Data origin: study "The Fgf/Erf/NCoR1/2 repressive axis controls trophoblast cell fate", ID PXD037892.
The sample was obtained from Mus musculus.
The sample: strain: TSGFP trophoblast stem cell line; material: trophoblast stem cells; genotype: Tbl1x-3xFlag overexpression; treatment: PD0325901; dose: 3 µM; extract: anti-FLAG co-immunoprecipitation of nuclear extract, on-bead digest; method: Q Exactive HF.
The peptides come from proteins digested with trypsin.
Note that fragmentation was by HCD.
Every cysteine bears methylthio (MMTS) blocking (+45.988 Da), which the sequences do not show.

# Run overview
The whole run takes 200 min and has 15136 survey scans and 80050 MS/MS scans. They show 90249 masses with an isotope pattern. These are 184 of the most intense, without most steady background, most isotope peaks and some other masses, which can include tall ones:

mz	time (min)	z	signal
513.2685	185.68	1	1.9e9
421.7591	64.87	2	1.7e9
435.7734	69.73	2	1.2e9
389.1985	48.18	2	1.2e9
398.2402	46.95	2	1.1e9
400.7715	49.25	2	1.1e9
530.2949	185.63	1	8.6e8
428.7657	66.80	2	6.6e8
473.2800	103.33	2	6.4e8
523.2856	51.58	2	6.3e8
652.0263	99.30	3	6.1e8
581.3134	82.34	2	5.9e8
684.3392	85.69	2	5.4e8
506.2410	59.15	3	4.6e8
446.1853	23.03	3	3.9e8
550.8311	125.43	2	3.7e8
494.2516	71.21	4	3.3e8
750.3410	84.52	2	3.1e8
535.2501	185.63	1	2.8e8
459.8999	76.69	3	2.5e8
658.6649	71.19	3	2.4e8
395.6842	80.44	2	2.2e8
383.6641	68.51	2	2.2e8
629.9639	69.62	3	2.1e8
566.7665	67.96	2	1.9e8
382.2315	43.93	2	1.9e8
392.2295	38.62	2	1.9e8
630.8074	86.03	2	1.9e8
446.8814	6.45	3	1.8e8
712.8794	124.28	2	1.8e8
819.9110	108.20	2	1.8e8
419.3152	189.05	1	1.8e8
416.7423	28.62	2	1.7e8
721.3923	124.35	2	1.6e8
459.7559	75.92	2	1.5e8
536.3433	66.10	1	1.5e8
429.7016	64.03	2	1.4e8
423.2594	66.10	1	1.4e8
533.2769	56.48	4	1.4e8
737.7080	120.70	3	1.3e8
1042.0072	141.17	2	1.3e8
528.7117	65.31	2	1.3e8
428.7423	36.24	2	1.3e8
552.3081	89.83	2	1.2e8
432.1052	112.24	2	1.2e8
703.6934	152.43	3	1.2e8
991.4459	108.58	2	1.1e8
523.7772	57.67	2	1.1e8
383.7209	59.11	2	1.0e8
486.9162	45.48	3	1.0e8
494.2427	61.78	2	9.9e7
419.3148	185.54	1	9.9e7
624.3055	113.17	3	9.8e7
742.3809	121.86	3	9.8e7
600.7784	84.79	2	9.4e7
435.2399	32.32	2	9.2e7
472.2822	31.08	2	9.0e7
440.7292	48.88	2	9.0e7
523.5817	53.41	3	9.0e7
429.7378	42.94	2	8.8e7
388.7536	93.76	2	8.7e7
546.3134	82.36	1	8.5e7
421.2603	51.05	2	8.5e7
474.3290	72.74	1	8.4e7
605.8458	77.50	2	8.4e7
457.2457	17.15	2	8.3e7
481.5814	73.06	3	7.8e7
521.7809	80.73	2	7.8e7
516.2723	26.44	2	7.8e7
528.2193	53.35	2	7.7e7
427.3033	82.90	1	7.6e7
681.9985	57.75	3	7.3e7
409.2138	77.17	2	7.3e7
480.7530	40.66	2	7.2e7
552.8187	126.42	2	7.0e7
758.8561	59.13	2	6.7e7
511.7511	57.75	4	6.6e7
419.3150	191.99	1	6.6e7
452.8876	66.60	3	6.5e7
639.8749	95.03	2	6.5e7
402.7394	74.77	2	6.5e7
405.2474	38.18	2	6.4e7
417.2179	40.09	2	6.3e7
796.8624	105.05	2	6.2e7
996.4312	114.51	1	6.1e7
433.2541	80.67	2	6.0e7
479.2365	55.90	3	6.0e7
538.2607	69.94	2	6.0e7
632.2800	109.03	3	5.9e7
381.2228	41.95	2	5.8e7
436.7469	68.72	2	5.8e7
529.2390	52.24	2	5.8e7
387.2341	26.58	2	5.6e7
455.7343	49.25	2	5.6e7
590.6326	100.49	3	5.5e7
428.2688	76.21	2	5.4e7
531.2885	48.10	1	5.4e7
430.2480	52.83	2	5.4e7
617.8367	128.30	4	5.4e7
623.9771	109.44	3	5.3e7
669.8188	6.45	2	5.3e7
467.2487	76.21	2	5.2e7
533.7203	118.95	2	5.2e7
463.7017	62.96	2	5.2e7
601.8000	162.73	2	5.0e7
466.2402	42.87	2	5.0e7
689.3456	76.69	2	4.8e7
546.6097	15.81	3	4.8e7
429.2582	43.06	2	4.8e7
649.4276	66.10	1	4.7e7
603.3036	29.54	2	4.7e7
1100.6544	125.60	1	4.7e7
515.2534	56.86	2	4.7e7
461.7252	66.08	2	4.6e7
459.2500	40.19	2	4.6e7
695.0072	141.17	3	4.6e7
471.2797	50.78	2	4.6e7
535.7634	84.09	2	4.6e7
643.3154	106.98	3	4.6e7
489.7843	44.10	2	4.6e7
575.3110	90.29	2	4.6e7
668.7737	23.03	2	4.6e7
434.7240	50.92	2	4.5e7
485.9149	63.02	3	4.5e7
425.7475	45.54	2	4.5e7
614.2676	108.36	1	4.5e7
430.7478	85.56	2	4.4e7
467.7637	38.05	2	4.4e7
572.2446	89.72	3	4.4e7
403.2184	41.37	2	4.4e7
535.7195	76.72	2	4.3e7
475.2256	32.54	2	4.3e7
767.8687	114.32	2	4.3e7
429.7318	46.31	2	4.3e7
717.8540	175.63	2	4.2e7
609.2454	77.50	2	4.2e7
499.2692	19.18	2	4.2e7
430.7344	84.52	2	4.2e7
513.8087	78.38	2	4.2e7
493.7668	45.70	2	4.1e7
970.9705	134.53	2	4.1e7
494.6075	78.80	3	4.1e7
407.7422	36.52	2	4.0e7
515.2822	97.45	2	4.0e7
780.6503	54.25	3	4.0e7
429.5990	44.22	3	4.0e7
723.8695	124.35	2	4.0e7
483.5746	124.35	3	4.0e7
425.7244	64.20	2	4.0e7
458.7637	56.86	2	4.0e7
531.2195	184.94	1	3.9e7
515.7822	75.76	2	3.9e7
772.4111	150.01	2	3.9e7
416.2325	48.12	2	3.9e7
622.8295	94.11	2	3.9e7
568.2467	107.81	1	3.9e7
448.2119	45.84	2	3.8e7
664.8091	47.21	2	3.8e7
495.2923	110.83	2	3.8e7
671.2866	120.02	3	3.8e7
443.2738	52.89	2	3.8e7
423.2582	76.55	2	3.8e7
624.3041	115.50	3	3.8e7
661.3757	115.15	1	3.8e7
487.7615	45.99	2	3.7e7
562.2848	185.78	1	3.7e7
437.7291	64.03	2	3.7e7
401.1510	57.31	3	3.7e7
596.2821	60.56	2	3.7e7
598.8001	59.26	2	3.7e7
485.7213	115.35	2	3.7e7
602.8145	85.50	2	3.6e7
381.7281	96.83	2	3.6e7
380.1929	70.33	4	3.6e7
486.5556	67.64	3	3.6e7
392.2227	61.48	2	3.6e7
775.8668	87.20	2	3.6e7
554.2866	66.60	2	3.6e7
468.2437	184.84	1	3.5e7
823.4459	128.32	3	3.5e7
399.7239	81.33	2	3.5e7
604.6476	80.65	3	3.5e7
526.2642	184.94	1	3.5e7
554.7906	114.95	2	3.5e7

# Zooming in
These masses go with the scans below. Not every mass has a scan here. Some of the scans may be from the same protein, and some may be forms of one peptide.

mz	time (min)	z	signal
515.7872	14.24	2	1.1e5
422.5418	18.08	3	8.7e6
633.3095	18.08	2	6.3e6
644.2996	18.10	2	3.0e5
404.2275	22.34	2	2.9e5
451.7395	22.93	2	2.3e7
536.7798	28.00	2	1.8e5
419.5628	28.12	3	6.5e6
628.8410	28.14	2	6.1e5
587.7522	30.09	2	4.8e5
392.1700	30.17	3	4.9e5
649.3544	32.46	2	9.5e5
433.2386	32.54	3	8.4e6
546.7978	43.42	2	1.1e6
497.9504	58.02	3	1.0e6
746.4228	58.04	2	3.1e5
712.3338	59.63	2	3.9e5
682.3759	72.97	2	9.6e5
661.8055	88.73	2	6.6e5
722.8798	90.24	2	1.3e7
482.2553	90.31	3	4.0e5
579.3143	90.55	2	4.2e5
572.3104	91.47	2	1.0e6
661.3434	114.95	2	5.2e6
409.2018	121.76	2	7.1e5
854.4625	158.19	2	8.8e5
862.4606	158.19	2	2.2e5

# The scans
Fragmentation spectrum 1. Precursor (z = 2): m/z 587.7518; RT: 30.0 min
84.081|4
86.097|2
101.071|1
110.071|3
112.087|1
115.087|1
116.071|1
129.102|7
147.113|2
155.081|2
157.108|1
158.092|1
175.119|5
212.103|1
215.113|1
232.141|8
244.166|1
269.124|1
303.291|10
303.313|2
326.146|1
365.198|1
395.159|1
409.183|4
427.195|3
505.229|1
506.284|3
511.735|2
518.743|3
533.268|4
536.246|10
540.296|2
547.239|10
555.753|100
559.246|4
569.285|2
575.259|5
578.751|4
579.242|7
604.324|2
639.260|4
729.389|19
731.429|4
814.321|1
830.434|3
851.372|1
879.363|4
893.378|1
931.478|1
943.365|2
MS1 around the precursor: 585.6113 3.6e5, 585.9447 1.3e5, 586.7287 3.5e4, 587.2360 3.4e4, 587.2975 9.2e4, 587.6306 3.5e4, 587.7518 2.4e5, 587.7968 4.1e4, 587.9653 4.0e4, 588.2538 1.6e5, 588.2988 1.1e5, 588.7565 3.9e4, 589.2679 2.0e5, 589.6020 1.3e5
Call: RTYDM(+15.99)MEGR
Probability: 60%
Runners-up: RTYDMM(+15.99)EGR, 35%
The peaks do not settle the modification site.
Protein: Nuclear receptor corepressor 2 (Ncor2, Q9WU42)
Annotated peaks for the leading candidate:
mz,ion
112.09,immonium R-NH3
157.11,y1-H2O
158.09,y1-NH3
175.12,y1
215.11,y2-NH3
232.14,y2
536.25,b4
555.75,parent-CH4SO^2+
575.26,y5-CH4SO
578.75,parent-H2O^2+
579.24,parent-NH3^2+
639.26,y5
814.32,b6
879.36,b7-CH4SO
943.37,b7

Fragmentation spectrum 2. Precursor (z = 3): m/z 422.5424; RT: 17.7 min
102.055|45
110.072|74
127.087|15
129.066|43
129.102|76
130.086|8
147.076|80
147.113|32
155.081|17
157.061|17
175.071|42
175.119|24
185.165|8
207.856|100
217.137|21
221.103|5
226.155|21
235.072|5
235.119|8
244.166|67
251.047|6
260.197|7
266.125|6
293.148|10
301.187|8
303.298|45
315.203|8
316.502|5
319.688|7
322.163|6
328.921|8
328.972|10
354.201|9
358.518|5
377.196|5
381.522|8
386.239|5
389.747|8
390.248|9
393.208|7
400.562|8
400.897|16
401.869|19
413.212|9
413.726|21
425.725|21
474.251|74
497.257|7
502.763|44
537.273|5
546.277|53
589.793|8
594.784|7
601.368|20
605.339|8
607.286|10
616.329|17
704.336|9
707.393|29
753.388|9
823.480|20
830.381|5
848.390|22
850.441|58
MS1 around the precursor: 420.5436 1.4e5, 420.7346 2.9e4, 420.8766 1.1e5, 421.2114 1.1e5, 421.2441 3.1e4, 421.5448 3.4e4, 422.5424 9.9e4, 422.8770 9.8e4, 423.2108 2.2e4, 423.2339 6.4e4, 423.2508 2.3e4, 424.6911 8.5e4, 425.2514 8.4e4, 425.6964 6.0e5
Call: SSSGPPHETAAPK
Probability: 99%
Runners-up: none in contention
Protein: Nuclear receptor corepressor 2 (Ncor2, Q9WU42)
Annotated peaks:
mz,ion
102.06,immonium E
110.07,immonium H
127.09,internal GP-CO
129.10,y1-H2O
130.09,y1-NH3
147.08,a2
147.11,y1
155.08,internal GP
157.06,b2-H2O
175.07,b2
226.16,y2-H2O
235.12,internal PH
244.17,y2
315.20,y3
377.20,y7^2+
386.24,y4
425.73,y8^2+
474.25,y9^2+
502.76,y10^2+
537.27,y11-H2O^2+
546.28,y11^2+
589.79,y12^2+
607.29,internal PHETAA
616.33,y6
753.39,y7
850.44,y8

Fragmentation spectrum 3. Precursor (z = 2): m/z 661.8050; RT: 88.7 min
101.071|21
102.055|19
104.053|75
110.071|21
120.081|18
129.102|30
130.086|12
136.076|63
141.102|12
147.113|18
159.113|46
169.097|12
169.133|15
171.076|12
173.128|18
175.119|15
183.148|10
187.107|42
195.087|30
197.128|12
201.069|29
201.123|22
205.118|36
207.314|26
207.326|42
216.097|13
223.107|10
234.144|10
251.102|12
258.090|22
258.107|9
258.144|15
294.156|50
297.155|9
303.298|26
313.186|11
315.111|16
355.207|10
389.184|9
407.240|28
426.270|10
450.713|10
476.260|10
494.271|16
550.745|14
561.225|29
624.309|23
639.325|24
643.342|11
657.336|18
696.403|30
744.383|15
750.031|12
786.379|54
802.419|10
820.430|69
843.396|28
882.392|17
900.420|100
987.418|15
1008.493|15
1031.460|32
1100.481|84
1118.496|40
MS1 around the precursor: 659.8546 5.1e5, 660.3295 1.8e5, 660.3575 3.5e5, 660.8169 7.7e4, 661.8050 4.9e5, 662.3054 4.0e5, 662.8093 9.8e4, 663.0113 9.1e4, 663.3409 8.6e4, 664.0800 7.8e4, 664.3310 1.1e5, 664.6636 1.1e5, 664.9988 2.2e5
Call: GHVLSYEGGMSVS
Probability: 99%
Runners-up: none in contention
Protein: Nuclear receptor corepressor 2 (Ncor2, Q9WU42)
Annotated peaks:
mz,ion
102.06,immonium E
104.05,immonium M
110.07,immonium H
136.08,immonium Y
173.13,internal LS-CO
187.11,y2-H2O
195.09,b2
201.12,internal LS
205.12,y2
223.11,internal SY-CO
251.10,internal SY
294.16,b3
407.24,b4
450.71,b9^2+
476.26,b5-H2O
494.27,b5
550.75,b11-H2O^2+
639.33,b6-H2O
657.34,b6
786.38,b7
843.40,b8
900.42,b9
1031.46,b10
1100.48,b11-H2O
1118.50,b11

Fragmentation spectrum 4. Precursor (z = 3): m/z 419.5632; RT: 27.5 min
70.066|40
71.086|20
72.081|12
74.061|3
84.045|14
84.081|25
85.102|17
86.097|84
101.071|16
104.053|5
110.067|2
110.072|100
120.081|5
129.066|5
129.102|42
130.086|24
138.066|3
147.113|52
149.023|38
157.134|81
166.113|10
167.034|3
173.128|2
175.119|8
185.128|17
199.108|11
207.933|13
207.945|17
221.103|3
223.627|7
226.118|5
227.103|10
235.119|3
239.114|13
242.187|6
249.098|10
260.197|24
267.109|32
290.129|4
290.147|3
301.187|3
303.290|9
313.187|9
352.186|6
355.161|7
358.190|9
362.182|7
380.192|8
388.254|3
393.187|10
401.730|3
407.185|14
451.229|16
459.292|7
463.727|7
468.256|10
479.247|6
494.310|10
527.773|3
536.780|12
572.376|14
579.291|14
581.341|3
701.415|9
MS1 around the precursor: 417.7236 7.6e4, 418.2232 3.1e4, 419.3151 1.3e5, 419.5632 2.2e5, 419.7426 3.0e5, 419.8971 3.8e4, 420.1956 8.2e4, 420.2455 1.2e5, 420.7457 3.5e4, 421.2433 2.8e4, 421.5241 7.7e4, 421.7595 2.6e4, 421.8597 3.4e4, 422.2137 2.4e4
Call: AIPEQHSPHLK
Probability: 98%
Runners-up: none in contention
Protein: Nuclear receptor corepressor 2 (Ncor2, Q9WU42)
Annotated peaks:
mz,ion
70.07,immonium P
74.06,y1^2+
84.05,immonium E-H2O
84.08,immonium K-NH3
86.10,immonium L/I
101.07,immonium Q
110.07,immonium H
129.10,y1-H2O
130.09,y1-NH3
147.11,y1
157.13,a2
185.13,b2
199.11,internal PE-CO
227.10,internal PE
235.12,internal PH
242.19,y2-H2O
260.20,y2
355.16,internal PEQ
358.19,y9^3+
479.25,y8-H2O^2+
494.31,y4
527.77,y9-H2O^2+
536.78,y9^2+
581.34,y5
Another precursor seems to contribute: HELAQLK/2 at m/z 419.74, with b2 267.11, b3 380.19, y3 388.25, b4 451.23, y4 459.29, y5 572.38, b5 579.29, y6 701.42

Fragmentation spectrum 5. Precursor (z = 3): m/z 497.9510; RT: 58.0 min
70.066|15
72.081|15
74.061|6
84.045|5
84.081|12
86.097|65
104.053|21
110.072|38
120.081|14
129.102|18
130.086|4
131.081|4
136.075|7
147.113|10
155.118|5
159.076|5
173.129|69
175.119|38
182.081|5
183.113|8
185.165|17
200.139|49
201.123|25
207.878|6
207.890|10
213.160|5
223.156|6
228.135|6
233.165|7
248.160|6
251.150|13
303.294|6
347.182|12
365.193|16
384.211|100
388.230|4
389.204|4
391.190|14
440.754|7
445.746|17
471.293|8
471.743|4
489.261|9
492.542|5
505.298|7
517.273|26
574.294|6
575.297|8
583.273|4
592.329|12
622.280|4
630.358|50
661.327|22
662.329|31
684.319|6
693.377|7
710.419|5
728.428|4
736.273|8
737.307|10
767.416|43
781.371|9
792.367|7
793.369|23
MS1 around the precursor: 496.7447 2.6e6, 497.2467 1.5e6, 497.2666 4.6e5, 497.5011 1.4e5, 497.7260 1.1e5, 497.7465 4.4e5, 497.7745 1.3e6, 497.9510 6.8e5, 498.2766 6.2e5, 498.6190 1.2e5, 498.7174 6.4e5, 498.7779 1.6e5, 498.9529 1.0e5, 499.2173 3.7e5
Call: KLGTALGSATSGSITK
Probability: 90%
Runners-up: none in contention
Protein: Nuclear receptor corepressor 2 (Ncor2, Q9WU42)
Annotated peaks:
mz,ion
74.06,y1^2+
84.08,immonium K-NH3
86.10,immonium L/I
129.10,y1-H2O
130.09,y1-NH3
147.11,y1
248.16,y2
471.29,b5
505.30,y5
575.30,y6-NH3
592.33,y6
693.38,y7
710.42,b8-H2O
728.43,b8
Another precursor seems to contribute: SLMSADNVR/2 at m/z 496.74, with y1 175.12, b2 201.12, y3 388.23, y5 574.29, y6 661.33, y7 792.37

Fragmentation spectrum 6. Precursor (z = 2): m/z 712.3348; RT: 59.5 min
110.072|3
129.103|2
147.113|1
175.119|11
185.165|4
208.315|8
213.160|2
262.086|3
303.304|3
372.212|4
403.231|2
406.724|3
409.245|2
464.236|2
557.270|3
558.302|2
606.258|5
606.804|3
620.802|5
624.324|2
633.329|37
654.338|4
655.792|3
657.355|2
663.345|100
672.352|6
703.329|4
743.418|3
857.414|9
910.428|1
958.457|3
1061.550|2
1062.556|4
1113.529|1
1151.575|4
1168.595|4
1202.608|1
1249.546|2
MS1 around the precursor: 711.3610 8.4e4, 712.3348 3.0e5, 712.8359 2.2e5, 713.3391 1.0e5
Call: IVGEDS(+79.97)PSRLDR
Probability: 99%
Runners-up: none in contention
Protein: Nuclear receptor corepressor 2 (Ncor2, Q9WU42)
Annotated peaks:
mz,ion
175.12,y1
185.17,a2
213.16,b2
372.21,y6^2+
403.23,y3
406.72,y7-H3PO4^2+
464.24,y8-H3PO4^2+
557.27,y10-H3PO4^2+
606.26,y10^2+
606.80,y11-H3PO4^2+
655.79,y11^2+
663.35,parent-H3PO4^2+
703.33,parent-H2O^2+
743.42,y6
1113.53,y10-H3PO4
1151.58,b11-H3PO4
1249.55,b11

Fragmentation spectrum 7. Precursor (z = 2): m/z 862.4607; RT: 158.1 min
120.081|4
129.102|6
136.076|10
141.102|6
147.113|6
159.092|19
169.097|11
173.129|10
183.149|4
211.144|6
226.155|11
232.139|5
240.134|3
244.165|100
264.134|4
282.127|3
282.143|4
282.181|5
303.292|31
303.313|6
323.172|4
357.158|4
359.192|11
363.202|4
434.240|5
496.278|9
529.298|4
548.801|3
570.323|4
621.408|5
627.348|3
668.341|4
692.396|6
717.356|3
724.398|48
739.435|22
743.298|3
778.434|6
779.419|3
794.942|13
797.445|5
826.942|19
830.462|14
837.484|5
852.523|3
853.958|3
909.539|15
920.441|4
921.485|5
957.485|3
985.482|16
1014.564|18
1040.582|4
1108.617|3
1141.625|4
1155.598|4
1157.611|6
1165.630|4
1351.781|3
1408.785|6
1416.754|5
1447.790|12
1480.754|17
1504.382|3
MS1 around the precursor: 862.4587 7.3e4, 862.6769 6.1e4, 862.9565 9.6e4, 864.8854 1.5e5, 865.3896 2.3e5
Call: APMGPLTM(+15.99)GLPLAVDPK
Probability: 55%
Runners-up: APM(+15.99)GPLTMGLPLAVDPK, 45%
The peaks do not settle the modification site.
Protein: Nuclear receptor corepressor 2 (Ncor2, Q9WU42)
Annotated peaks for the leading candidate:
mz,ion
129.10,y1-H2O
141.10,a2
147.11,y1
169.10,b2
183.15,internal PL-CO
211.14,internal PL
226.16,y2-H2O
244.17,y2
282.13,b3-H2O
282.18,internal PLA
357.16,b4
359.19,y3
496.28,internal PLAVD
529.30,y5
627.35,y12-NH3^2+
668.34,b7
739.44,y7
794.94,y16-CH4SO^2+
826.94,y16^2+
830.46,parent-CH4SO^2+
852.52,y8
909.54,y9
921.49,b10-CH4SO
957.49,a10
985.48,b10
1416.75,b15-CH4SO
1480.75,b15

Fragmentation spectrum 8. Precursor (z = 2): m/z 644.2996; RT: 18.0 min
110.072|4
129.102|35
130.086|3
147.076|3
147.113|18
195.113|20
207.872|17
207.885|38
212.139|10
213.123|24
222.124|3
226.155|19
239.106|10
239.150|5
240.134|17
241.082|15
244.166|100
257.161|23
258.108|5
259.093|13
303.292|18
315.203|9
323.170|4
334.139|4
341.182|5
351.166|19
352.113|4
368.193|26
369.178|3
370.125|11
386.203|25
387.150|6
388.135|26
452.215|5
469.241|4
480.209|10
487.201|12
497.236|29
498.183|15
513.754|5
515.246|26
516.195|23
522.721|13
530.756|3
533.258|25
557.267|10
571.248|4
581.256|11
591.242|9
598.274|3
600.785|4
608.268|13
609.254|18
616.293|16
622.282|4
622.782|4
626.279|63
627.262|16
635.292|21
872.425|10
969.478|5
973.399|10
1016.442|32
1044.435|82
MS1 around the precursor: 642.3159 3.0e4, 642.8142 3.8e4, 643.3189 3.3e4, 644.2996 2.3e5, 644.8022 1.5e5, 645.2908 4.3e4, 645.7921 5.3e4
Against scan 2, this peptide measures about 21.98 Da heavier. Shared peaks include scan 2's y1, y2 and y3. Moved by the same mass, divided by the ion's charge: that scan's y8 to 872.43, y10^2+ to 513.75, y11^2+ to 557.27, y12^2+ to 600.79.
Call: SSSGPPHETAAPK + a sodium ion in place of a proton (+21.982 Da) (site open)
Probability: 90%
Runners-up: none in contention
Protein: Nuclear receptor corepressor 2 (Ncor2, Q9WU42)
Annotated peaks:
mz,ion
110.07,immonium H
129.10,y1-H2O
130.09,y1-NH3
147.08,a2
147.11,y1
226.16,y2-H2O
240.13,internal AAP
244.17,y2
315.20,y3
341.18,internal TAAP
487.20,b10^2+
513.75,y10^2+
522.72,b11^2+
557.27,y11^2+
571.25,b12^2+
600.79,y12^2+
635.29,parent-H2O^2+
872.43,y8
969.48,y9
973.40,b10
1016.44,a11
1044.44,b11

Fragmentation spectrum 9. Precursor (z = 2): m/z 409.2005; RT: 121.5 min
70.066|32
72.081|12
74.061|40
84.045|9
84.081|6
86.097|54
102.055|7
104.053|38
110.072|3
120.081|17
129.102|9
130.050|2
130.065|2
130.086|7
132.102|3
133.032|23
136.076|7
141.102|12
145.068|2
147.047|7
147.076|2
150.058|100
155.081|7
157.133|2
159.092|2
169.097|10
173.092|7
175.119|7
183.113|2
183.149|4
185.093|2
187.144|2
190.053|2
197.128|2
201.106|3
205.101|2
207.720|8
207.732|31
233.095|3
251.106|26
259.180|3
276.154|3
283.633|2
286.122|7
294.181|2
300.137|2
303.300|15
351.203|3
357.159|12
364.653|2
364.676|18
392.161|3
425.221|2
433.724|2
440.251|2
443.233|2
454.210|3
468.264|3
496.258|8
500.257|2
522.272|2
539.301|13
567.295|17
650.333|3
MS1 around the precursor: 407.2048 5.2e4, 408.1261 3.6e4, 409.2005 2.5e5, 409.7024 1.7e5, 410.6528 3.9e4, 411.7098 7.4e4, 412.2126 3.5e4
Call: APMGPLTM
Probability: 99%
Runners-up: none in contention
Protein: Nuclear receptor corepressor 2 (Ncor2, Q9WU42)
Annotated peaks:
mz,ion
70.07,immonium P
74.06,immonium T
86.10,immonium L/I
104.05,immonium M
141.10,a2
150.06,y1
155.08,internal GP
169.10,b2
233.10,y2-H2O
251.11,y2
286.12,internal PMG
300.14,b3
357.16,b4
443.23,y4-H2O
454.21,b5
496.26,internal PMGPL
500.26,y5-H2O
539.30,a6
567.30,b6
650.33,b7-H2O

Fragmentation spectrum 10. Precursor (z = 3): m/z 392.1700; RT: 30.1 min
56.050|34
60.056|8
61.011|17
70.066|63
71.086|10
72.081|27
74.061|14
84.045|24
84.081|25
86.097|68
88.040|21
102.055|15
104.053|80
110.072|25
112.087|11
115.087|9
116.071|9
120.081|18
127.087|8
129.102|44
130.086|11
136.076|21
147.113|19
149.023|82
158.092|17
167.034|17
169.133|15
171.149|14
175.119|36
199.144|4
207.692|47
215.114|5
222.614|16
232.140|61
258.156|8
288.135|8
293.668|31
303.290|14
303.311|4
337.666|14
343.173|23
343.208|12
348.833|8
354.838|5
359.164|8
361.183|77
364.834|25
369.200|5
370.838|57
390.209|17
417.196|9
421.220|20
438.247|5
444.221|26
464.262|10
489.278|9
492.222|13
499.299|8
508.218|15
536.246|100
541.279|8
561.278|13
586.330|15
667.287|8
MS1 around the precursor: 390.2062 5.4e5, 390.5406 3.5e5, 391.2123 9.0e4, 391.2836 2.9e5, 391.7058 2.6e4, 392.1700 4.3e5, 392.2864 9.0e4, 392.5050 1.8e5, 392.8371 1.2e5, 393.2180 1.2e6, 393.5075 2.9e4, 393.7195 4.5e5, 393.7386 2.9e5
Call: RTYDMM(+15.99)EGR
Probability: 90%
Runners-up: RTYDM(+15.99)MEGR, 10%
The peaks do not settle the modification site.
Protein: Nuclear receptor corepressor 2 (Ncor2, Q9WU42)
Annotated peaks for the leading candidate:
mz,ion
74.06,immonium T
84.05,immonium E-H2O
88.04,immonium D
102.06,immonium E
104.05,immonium M
112.09,immonium R-NH3
136.08,immonium Y
158.09,y1-NH3
175.12,y1
215.11,y2-NH3
232.14,y2
258.16,b2
343.17,y3-H2O
361.18,y3
370.84,parent-CH4SO^3+
421.22,b3
444.22,y4-CH4SO
508.22,y4
536.25,b4
667.29,b5

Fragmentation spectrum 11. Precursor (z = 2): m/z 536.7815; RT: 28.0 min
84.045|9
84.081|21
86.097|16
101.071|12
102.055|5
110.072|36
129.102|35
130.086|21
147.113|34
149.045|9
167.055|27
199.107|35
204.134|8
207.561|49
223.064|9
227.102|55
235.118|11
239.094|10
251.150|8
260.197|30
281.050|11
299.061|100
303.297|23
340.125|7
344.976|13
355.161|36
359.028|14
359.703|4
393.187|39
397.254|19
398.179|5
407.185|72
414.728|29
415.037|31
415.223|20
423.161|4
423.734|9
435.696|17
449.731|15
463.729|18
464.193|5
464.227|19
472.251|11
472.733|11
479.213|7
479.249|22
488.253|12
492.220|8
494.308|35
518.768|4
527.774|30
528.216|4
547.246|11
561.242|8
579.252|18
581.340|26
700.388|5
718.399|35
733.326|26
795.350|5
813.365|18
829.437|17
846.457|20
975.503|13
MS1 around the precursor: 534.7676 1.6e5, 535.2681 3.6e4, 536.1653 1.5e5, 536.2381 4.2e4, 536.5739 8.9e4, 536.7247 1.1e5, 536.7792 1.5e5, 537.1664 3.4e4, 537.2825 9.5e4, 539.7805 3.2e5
Relative to scan 4, this peptide measures about 184.12 Da lighter. Shared peaks include scan 4's y1, y2, y4 and y5.
Call: PEQHSPHLK
Probability: 99%
Runners-up: none in contention
Protein: Nuclear receptor corepressor 2 (Ncor2, Q9WU42)
Annotated peaks:
mz,ion
84.05,immonium E-H2O
84.08,immonium K-NH3
86.10,immonium L/I
101.07,immonium Q
102.06,immonium E
110.07,immonium H
129.10,y1-H2O
130.09,y1-NH3
147.11,y1
199.11,a2
227.10,b2
235.12,internal PH
251.15,internal HL
260.20,y2
355.16,b3
359.70,y6^2+
397.25,y3
398.18,b7-H2O^2+
407.19,b7^2+
414.73,y7-H2O^2+
415.22,y7-NH3^2+
423.73,y7^2+
463.73,b8^2+
464.23,a4
479.25,y8-H2O^2+
488.25,y8^2+
492.22,b4
494.31,y4
527.77,parent-H2O^2+
561.24,b5-H2O
579.25,b5
581.34,y5
700.39,y6-H2O
718.40,y6
795.35,b7-H2O
813.37,b7
829.44,y7-NH3
846.46,y7
975.50,y8

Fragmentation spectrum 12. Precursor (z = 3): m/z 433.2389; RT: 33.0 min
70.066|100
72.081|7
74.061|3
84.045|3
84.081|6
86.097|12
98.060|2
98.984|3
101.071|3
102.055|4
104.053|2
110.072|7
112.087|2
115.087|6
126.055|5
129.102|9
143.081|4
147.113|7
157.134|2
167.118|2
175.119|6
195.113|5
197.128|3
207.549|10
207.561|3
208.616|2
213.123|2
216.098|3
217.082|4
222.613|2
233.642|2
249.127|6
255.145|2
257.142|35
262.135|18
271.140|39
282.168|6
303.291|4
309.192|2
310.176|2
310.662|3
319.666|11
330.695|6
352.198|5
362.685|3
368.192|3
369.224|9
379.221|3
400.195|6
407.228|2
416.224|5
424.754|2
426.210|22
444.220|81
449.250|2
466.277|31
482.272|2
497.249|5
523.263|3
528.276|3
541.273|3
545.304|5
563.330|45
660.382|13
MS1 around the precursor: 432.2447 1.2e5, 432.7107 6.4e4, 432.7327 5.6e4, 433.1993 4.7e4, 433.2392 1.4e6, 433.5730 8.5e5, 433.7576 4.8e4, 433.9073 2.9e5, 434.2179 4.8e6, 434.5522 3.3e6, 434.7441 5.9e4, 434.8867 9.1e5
Call: REGTPPPPPPPR
Probability: 99%
Runners-up: none in contention
Protein: Nuclear receptor corepressor 2 (Ncor2, Q9WU42)
Annotated peaks:
mz,ion
70.07,immonium P
74.06,immonium T
84.05,immonium E-H2O
102.06,immonium E
112.09,immonium R-NH3
167.12,internal PP-CO
175.12,y1
195.11,internal PP
222.61,b4^2+
233.64,y4^2+
255.15,y2-NH3
262.14,b5-H2O^2+
271.14,b5^2+
282.17,y5^2+
310.66,b6-H2O^2+
319.67,b6^2+
330.70,y6^2+
352.20,y3-NH3
368.19,b7^2+
369.22,y3
379.22,y7^2+
416.22,a4
426.21,b4-H2O
444.22,b4
449.25,y4-NH3
466.28,y4
523.26,b5-H2O
541.27,b5
563.33,y5
660.38,y6

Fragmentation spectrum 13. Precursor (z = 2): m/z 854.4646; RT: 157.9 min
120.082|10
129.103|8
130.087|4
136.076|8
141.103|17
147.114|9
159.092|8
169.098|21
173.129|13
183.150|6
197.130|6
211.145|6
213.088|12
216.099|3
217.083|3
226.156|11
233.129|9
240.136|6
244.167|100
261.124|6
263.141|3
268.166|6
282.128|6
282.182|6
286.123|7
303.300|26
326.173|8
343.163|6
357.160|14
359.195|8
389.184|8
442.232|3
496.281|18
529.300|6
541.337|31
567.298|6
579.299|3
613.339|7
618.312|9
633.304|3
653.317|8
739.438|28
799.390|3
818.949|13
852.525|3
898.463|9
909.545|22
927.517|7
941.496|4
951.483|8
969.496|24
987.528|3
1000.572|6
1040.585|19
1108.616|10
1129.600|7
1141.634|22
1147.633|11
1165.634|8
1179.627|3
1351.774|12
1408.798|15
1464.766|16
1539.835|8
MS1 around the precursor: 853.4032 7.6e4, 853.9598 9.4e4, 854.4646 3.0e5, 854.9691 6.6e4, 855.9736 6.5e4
Compared with scan 9, this peptide measures about 890.53 Da heavier. The peaks in common include that scan's b2, b4 and b6. Shifted by that mass: scan 9's y1 to 1040.59 (y10 here), y2 to 1141.63 (y11 here).
Call: APMGPLTMGLPLAVDPK
Probability: 99%
Runners-up: none in contention
Protein: Nuclear receptor corepressor 2 (Ncor2, Q9WU42)
Annotated peaks:
mz,ion
129.10,y1-H2O
130.09,y1-NH3
141.10,a2
147.11,y1
169.10,b2
183.15,internal PL-CO
211.15,internal PL
213.09,internal DP
226.16,y2-H2O
244.17,y2
268.17,internal GPL
282.13,b3-H2O
282.18,internal PLA
286.12,internal PMG
357.16,b4
359.20,y3
496.28,internal PLAVD
529.30,y5
567.30,b6
613.34,internal PLTMGL
739.44,y7
799.39,b8
818.95,y16^2+
852.53,y8
909.55,y9
941.50,a10
951.48,b10-H2O
969.50,b10
1040.59,y10
1141.63,y11
1179.63,b12
1351.77,y13
1408.80,y14
1464.77,b15
1539.84,y15

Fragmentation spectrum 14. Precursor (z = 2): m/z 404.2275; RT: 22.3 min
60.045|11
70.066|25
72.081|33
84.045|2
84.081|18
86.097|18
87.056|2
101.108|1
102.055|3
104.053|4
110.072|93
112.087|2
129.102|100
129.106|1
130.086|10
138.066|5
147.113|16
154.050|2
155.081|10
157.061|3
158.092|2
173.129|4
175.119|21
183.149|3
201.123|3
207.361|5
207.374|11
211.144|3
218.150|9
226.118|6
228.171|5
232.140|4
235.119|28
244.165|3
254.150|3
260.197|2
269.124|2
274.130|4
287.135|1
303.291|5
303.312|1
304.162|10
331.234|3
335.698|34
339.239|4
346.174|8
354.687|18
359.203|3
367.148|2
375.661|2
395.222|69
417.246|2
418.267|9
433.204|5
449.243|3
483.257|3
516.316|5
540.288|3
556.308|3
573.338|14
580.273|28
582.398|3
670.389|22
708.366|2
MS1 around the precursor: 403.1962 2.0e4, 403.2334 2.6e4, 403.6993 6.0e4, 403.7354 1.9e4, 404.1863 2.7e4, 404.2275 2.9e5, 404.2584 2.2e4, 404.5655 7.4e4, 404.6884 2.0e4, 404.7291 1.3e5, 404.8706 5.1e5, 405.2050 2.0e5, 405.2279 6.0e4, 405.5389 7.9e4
Call: HPGVLER
Probability: 99%
Runners-up: none in contention
Protein: Nuclear receptor corepressor 2 (Ncor2, Q9WU42)
Annotated peaks:
mz,ion
70.07,immonium P
72.08,immonium V
84.05,immonium E-H2O
86.10,immonium L/I
102.06,immonium E
110.07,immonium H
112.09,immonium R-NH3
155.08,internal PG
158.09,y1-NH3
175.12,y1
235.12,b2
254.15,internal PGV
274.13,b3-H2O
287.14,y2-NH3
304.16,y2
335.70,y6^2+
395.22,parent-H2O^2+
417.25,y3
516.32,y4
556.31,y5-NH3
573.34,y5
670.39,y6

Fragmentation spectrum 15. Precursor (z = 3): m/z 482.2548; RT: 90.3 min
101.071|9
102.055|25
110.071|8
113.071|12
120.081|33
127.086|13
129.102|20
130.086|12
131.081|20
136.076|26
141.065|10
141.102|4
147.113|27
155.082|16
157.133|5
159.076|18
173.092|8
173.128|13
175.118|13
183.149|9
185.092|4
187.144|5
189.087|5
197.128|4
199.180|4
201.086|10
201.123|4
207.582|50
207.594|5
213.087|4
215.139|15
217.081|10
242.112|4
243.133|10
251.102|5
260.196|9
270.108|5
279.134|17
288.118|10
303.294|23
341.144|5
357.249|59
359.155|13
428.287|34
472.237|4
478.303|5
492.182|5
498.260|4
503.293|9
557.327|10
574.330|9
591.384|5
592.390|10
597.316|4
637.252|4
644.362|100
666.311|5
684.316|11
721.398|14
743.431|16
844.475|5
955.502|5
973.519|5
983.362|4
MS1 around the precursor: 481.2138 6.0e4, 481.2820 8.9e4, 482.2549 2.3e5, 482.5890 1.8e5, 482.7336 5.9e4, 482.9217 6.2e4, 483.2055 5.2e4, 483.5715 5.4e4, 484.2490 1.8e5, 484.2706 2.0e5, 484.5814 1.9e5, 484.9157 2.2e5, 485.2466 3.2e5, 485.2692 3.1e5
Call: GTEAIETVSEAPLK
Probability: 99%
Runners-up: none in contention
Protein: Nuclear receptor corepressor 2 (Ncor2, Q9WU42)
Annotated peaks:
mz,ion
102.06,immonium E
129.10,y1-H2O
130.09,y1-NH3
131.08,a2
141.07,b2-H2O
147.11,y1
159.08,b2
173.09,internal EA-CO
173.13,internal TV-CO
189.09,internal SE-CO
201.09,internal EA
201.12,internal TV
215.14,internal IE-CO
217.08,internal SE
243.13,internal IE
260.20,y2
270.11,b3-H2O
288.12,b3
341.14,b4-H2O
357.25,y3
359.16,b4
428.29,y4
472.24,b5
557.33,y5
644.36,y6
684.32,b7-H2O
743.43,y7
844.48,y8
955.50,y9-H2O
973.52,y9

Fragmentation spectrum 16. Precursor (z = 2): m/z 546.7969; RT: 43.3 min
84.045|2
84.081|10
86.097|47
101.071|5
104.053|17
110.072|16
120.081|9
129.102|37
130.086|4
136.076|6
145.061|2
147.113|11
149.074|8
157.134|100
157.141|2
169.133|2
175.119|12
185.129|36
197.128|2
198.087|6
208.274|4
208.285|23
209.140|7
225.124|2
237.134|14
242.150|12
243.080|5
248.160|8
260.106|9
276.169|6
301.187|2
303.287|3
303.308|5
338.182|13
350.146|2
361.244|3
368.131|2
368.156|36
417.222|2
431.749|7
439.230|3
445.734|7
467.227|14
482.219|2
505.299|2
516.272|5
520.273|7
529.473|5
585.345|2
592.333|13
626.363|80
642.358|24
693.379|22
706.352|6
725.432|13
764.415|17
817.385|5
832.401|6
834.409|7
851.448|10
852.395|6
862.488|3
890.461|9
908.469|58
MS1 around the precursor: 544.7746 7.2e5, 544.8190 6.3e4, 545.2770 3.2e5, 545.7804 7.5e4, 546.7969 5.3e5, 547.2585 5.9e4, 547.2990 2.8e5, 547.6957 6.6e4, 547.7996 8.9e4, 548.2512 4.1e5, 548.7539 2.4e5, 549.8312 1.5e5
Compared with scan 5, this peptide measures about 399.25 Da lighter. Recurring here: that scan's y1, y2, y5, y6 and y7.
Call: ALGSATSGSITK
Probability: 99%
Runners-up: none in contention
Protein: Nuclear receptor corepressor 2 (Ncor2, Q9WU42)
Annotated peaks:
mz,ion
84.08,immonium K-NH3
86.10,immonium L/I
129.10,y1-H2O
130.09,y1-NH3
145.06,internal GS
147.11,y1
157.13,a2
185.13,b2
242.15,b3
248.16,y2
361.24,y3
417.22,y9-H2O^2+
445.73,y10-H2O^2+
505.30,y5
592.33,y6
693.38,y7
764.42,y8
851.45,y9
890.46,y10-H2O
908.47,y10

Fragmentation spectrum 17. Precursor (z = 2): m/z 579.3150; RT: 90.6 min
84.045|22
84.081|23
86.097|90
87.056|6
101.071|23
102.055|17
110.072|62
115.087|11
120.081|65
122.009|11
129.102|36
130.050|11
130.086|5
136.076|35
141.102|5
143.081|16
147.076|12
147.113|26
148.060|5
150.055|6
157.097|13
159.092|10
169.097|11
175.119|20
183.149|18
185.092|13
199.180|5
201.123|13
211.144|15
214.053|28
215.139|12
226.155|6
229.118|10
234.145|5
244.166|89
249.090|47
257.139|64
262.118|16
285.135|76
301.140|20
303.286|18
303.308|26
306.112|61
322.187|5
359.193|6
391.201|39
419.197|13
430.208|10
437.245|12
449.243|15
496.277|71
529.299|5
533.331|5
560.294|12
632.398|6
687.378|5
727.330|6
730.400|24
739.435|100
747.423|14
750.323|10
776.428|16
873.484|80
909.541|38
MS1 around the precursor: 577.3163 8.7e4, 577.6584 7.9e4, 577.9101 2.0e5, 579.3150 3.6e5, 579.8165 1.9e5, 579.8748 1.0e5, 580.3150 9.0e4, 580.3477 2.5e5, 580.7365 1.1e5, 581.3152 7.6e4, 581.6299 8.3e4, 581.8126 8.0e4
Relative to scan 13, this peptide measures about 550.30 Da lighter. Recurring here: that scan's y1, y2, y3, y5, y7 and y9. Moved by the same mass: that scan's b8 to 249.09 (b2 here), b10 to 419.20 (b4 here).
Call: TM(+15.99)GLPLAVDPK
Probability: 99%
Runners-up: none in contention
Protein: Nuclear receptor corepressor 2 (Ncor2, Q9WU42)
Annotated peaks:
mz,ion
84.08,immonium K-NH3
86.10,immonium L/I
129.10,y1-H2O
130.09,y1-NH3
147.11,y1
185.09,b2-CH4SO
226.16,y2-H2O
244.17,y2
249.09,b2
306.11,b3
359.19,y3
391.20,a4
419.20,b4
496.28,internal PLAVD
529.30,y5
739.44,y7
909.54,y9

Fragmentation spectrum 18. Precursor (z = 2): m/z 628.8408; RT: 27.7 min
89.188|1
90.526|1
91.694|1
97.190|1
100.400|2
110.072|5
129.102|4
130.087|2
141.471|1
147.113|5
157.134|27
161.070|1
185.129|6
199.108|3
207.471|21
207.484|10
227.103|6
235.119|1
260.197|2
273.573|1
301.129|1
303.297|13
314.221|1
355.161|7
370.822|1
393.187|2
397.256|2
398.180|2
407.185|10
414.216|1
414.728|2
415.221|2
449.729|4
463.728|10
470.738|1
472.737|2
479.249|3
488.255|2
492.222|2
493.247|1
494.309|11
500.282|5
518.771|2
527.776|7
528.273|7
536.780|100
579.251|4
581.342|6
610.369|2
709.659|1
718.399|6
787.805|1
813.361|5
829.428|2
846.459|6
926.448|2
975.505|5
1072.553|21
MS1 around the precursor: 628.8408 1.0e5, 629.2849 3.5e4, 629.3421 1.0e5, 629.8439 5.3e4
The same neutral mass as scan 4, in a different charge state and at about the same time. Recurring here: scan 4's b2, y1, y2, y4, y5 and y9^2+.
Call: AIPEQHSPHLK
Probability: 99%
Runners-up: none in contention
Protein: Nuclear receptor corepressor 2 (Ncor2, Q9WU42)
Annotated peaks:
mz,ion
110.07,immonium H
129.10,y1-H2O
130.09,y1-NH3
147.11,y1
157.13,a2
185.13,b2
199.11,internal PE-CO
227.10,internal PE
235.12,internal PH
260.20,y2
355.16,internal PEQ
397.26,y3
414.73,y7-H2O^2+
415.22,y7-NH3^2+
479.25,y8-H2O^2+
488.26,y8^2+
492.22,internal PEQH
494.31,y4
527.78,y9-H2O^2+
528.27,y9-NH3^2+
536.78,y9^2+
579.25,internal PEQHS
581.34,y5
718.40,y6
829.43,y7-NH3
846.46,y7
975.51,y8
1072.55,y9

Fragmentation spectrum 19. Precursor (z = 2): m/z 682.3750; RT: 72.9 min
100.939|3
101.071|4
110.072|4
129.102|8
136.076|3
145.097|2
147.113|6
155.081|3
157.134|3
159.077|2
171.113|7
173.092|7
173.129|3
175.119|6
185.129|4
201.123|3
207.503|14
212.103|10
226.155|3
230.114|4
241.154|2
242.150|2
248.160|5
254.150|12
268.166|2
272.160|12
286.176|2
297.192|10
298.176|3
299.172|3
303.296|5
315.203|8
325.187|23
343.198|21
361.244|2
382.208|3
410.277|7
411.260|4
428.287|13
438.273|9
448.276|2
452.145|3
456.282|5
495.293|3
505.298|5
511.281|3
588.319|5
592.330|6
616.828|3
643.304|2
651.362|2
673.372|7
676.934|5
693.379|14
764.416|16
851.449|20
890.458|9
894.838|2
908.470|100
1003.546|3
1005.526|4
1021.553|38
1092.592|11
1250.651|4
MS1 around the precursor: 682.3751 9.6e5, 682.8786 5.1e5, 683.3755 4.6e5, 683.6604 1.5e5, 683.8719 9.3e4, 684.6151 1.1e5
Against scan 5, the neutral mass is about 128.10 Da lighter. Shared peaks include that scan's y1, y2, y5, y6 and y7. Shifted by that mass: that scan's b5 to 343.20 (b4 here).
Call: LGTALGSATSGSITK
Probability: 99%
Runners-up: none in contention
Protein: Nuclear receptor corepressor 2 (Ncor2, Q9WU42)
Annotated peaks:
mz,ion
129.10,y1-H2O
145.10,internal TA-CO
147.11,y1
155.08,internal TA-H2O
157.13,internal AL-CO
159.08,internal GT
171.11,b2
173.09,internal TA
173.13,internal SI-CO
185.13,internal AL
201.12,internal SI
212.10,internal GTA-H2O
230.11,internal GTA
242.15,internal ALG
248.16,y2
254.15,b3-H2O
268.17,internal TAL-H2O
272.16,b3
286.18,internal TAL
315.20,a4
325.19,b4-H2O
343.20,b4
361.24,y3
428.29,a5
438.27,b5-H2O
448.28,y4
456.28,b5
495.29,b6-H2O
505.30,y5
511.28,y11^2+
588.32,y13-H2O^2+
592.33,y6
616.83,y14-H2O^2+
673.37,parent-H2O^2+
693.38,y7
764.42,y8
851.45,y9
890.46,y10-H2O
908.47,y10
1003.55,y11-H2O
1021.55,y11
1092.59,y12
1250.65,y14

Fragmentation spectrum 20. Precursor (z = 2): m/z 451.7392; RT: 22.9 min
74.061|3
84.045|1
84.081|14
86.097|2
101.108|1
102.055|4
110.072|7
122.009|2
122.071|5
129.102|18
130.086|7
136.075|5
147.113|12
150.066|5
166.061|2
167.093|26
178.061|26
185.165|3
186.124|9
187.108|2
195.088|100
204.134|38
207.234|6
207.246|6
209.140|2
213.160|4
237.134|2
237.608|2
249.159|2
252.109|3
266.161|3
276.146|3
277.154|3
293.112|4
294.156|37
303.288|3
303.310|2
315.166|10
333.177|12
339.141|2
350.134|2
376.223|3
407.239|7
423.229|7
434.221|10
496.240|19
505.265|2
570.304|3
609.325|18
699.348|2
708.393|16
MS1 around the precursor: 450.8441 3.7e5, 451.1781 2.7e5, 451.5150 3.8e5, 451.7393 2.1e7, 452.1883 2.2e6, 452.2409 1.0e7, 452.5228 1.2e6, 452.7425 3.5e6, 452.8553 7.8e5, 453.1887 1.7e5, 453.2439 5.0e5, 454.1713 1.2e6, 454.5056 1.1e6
Call: GHVIYEGK
Probability: 99%
Runners-up: none in contention
Protein: Nuclear receptor corepressor 2 (Ncor2, Q9WU42) (or a close relative)
Annotated peaks:
mz,ion
84.05,immonium E-H2O
84.08,immonium K-NH3
86.10,immonium L/I
101.11,immonium K
102.06,immonium E
110.07,immonium H
129.10,y1-H2O
130.09,y1-NH3
136.08,immonium Y
147.11,y1
167.09,a2
185.17,internal VI-CO
186.12,y2-H2O
187.11,y2-NH3
195.09,b2
204.13,y2
209.14,internal HV-CO
213.16,internal VI
237.13,internal HV
249.16,internal IY-CO
266.16,a3
276.15,b3-H2O
277.15,internal IY
293.11,internal YE
294.16,b3
315.17,y3-H2O
333.18,y3
350.13,internal YEG
376.22,internal VIY
407.24,b4
423.23,y7^2+
496.24,y4
505.27,internal VIYE
570.30,b5
609.33,y5
699.35,b6
708.39,y6

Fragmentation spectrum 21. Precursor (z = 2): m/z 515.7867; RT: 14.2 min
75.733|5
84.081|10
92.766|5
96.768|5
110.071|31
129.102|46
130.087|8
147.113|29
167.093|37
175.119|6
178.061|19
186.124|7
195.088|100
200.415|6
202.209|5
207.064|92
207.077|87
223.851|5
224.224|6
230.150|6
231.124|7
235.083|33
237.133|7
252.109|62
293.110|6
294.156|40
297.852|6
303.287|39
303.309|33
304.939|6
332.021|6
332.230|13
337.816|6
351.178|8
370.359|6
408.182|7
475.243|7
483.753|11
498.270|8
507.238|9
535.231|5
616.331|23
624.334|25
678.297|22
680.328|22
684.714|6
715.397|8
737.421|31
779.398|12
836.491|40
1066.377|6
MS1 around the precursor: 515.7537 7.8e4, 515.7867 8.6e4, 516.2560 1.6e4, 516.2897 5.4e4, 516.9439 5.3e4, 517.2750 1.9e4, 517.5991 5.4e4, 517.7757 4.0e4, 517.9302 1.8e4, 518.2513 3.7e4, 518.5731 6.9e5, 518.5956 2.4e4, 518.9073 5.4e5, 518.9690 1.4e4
Compared with scan 20, this peptide measures about 128.10 Da heavier. The peaks in common include scan 20's b2, b3 and y1. Moved by the same mass: that scan's y2 to 332.23 (y3 here), y4 to 624.33 (y5 here), y5 to 737.42 (y6 here), y6 to 836.49 (y7 here).
Call: GHVIYEGKK
Probability: 99%
Runners-up: none in contention
Protein: Nuclear receptor corepressor 2 (Ncor2, Q9WU42)
Annotated peaks:
mz,ion
84.08,immonium K-NH3
110.07,immonium H
129.10,y1-H2O
130.09,y1-NH3
147.11,y1
167.09,a2
195.09,b2
294.16,b3
332.23,y3
624.33,y5
737.42,y6
836.49,y7

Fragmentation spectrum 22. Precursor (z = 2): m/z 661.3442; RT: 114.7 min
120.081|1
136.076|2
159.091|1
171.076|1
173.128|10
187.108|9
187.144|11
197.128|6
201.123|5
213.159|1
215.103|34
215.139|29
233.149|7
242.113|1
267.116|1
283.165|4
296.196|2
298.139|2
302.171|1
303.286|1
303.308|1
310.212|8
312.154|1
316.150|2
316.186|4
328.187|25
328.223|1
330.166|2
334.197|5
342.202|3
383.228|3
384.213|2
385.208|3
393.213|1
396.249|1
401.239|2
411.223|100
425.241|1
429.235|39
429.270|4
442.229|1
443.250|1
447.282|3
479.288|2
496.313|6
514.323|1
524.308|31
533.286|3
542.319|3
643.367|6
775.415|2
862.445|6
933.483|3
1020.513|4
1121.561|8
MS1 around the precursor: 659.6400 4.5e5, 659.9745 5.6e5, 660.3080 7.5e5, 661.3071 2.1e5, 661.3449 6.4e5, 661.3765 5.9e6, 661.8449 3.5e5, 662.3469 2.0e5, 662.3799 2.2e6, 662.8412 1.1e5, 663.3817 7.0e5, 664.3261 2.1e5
Call: TVTSASIEGLMGR
Probability: 90%
Runners-up: none in contention
Protein: Nuclear receptor corepressor 2 (Ncor2, Q9WU42)
Annotated peaks:
mz,ion
173.13,a2
201.12,b2
302.17,b3
442.23,b5-H2O
533.29,y5
775.42,y7
862.45,y8
933.48,y9
1020.51,y10
1121.56,y11

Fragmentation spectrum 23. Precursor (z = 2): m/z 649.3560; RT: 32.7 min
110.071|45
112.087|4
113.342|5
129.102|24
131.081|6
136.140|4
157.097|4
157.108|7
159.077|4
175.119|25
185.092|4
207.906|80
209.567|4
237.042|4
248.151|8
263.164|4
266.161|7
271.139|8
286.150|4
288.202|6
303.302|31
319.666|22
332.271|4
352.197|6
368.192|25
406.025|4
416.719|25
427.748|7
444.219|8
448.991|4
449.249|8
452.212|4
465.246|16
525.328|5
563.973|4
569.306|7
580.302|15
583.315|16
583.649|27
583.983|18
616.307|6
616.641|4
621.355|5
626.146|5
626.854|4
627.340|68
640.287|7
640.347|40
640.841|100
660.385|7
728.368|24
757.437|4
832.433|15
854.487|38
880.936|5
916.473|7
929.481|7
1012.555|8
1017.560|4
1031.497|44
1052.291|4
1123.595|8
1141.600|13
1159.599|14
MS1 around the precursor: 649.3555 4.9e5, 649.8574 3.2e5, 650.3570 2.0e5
The same neutral mass as scan 12, at another charge and at about the same time. The peaks in common include that scan's b4, b6^2+, b7^2+, y1 and y6.
Call: REGTPPPPPPPR
Probability: 99%
Runners-up: none in contention
Protein: Nuclear receptor corepressor 2 (Ncor2, Q9WU42)
Annotated peaks:
mz,ion
112.09,immonium R-NH3
131.08,internal GT-CO
157.11,y1-H2O
159.08,internal GT
175.12,y1
286.15,b2
319.67,b6^2+
352.20,y3-NH3
368.19,b7^2+
416.72,b8^2+
427.75,y8^2+
444.22,b4
449.25,y4-NH3
465.25,b9^2+
640.35,parent-H2O^2+
640.84,parent-NH3^2+
660.39,y6
757.44,y7
832.43,b8
854.49,y8
929.48,b9
1012.56,y10
1123.60,b11
1141.60,y11

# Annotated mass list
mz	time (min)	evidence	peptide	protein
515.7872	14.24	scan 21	GHVIYEGKK	Ncor2
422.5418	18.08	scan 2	SSSGPPHETAAPK	Ncor2
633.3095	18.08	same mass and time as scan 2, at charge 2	SSSGPPHETAAPK	Ncor2
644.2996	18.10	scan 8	SSSGPPHETAAPK, carrying a sodium ion in place of a proton (+21.982 Da) at an undetermined site	Ncor2
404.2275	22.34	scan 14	HPGVLER	Ncor2
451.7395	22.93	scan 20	GHVIYEGK	Ncor2 (or a close relative)
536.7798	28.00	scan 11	PEQHSPHLK	Ncor2
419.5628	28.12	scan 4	AIPEQHSPHLK	Ncor2
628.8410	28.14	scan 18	AIPEQHSPHLK	Ncor2
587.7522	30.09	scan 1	RTYDM(+15.99)MEGR (site uncertain)	Ncor2
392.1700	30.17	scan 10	RTYDMM(+15.99)EGR (site uncertain)	Ncor2
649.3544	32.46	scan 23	REGTPPPPPPPR	Ncor2
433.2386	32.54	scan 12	REGTPPPPPPPR	Ncor2
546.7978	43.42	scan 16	ALGSATSGSITK	Ncor2
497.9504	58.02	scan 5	KLGTALGSATSGSITK	Ncor2
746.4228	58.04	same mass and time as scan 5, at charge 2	KLGTALGSATSGSITK	Ncor2
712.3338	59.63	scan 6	IVGEDS(+79.97)PSRLDR	Ncor2
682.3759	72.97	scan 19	LGTALGSATSGSITK	Ncor2
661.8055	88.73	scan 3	GHVLSYEGGMSVS	Ncor2
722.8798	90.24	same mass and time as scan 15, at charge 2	GTEAIETVSEAPLK	Ncor2
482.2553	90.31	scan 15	GTEAIETVSEAPLK	Ncor2
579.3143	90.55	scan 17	TM(+15.99)GLPLAVDPK	Ncor2
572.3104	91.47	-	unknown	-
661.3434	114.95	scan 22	TVTSASIEGLMGR	Ncor2
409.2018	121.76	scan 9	APMGPLTM	Ncor2
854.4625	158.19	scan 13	APMGPLTMGLPLAVDPK	Ncor2
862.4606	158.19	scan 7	APMGPLTM(+15.99)GLPLAVDPK (site uncertain)	Ncor2

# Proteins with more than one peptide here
- Scans 1, 2, 3, 4, 5, 6, 7, 8, 9, 10, 11, 12, 13, 14, 15, 16, 17, 18, 19, 20, 21, 22 and 23: 18 peptides of Nuclear receptor corepressor 2 (Ncor2, Q9WU42). These scans cover residues 879-892, 1119-1125, 1149-1181, 1215-1226, 1235-1256, 1265-1286, 1290-1313 and 1347-1358 of its 2472 residues. 1 of the peptides could also come from a close relative.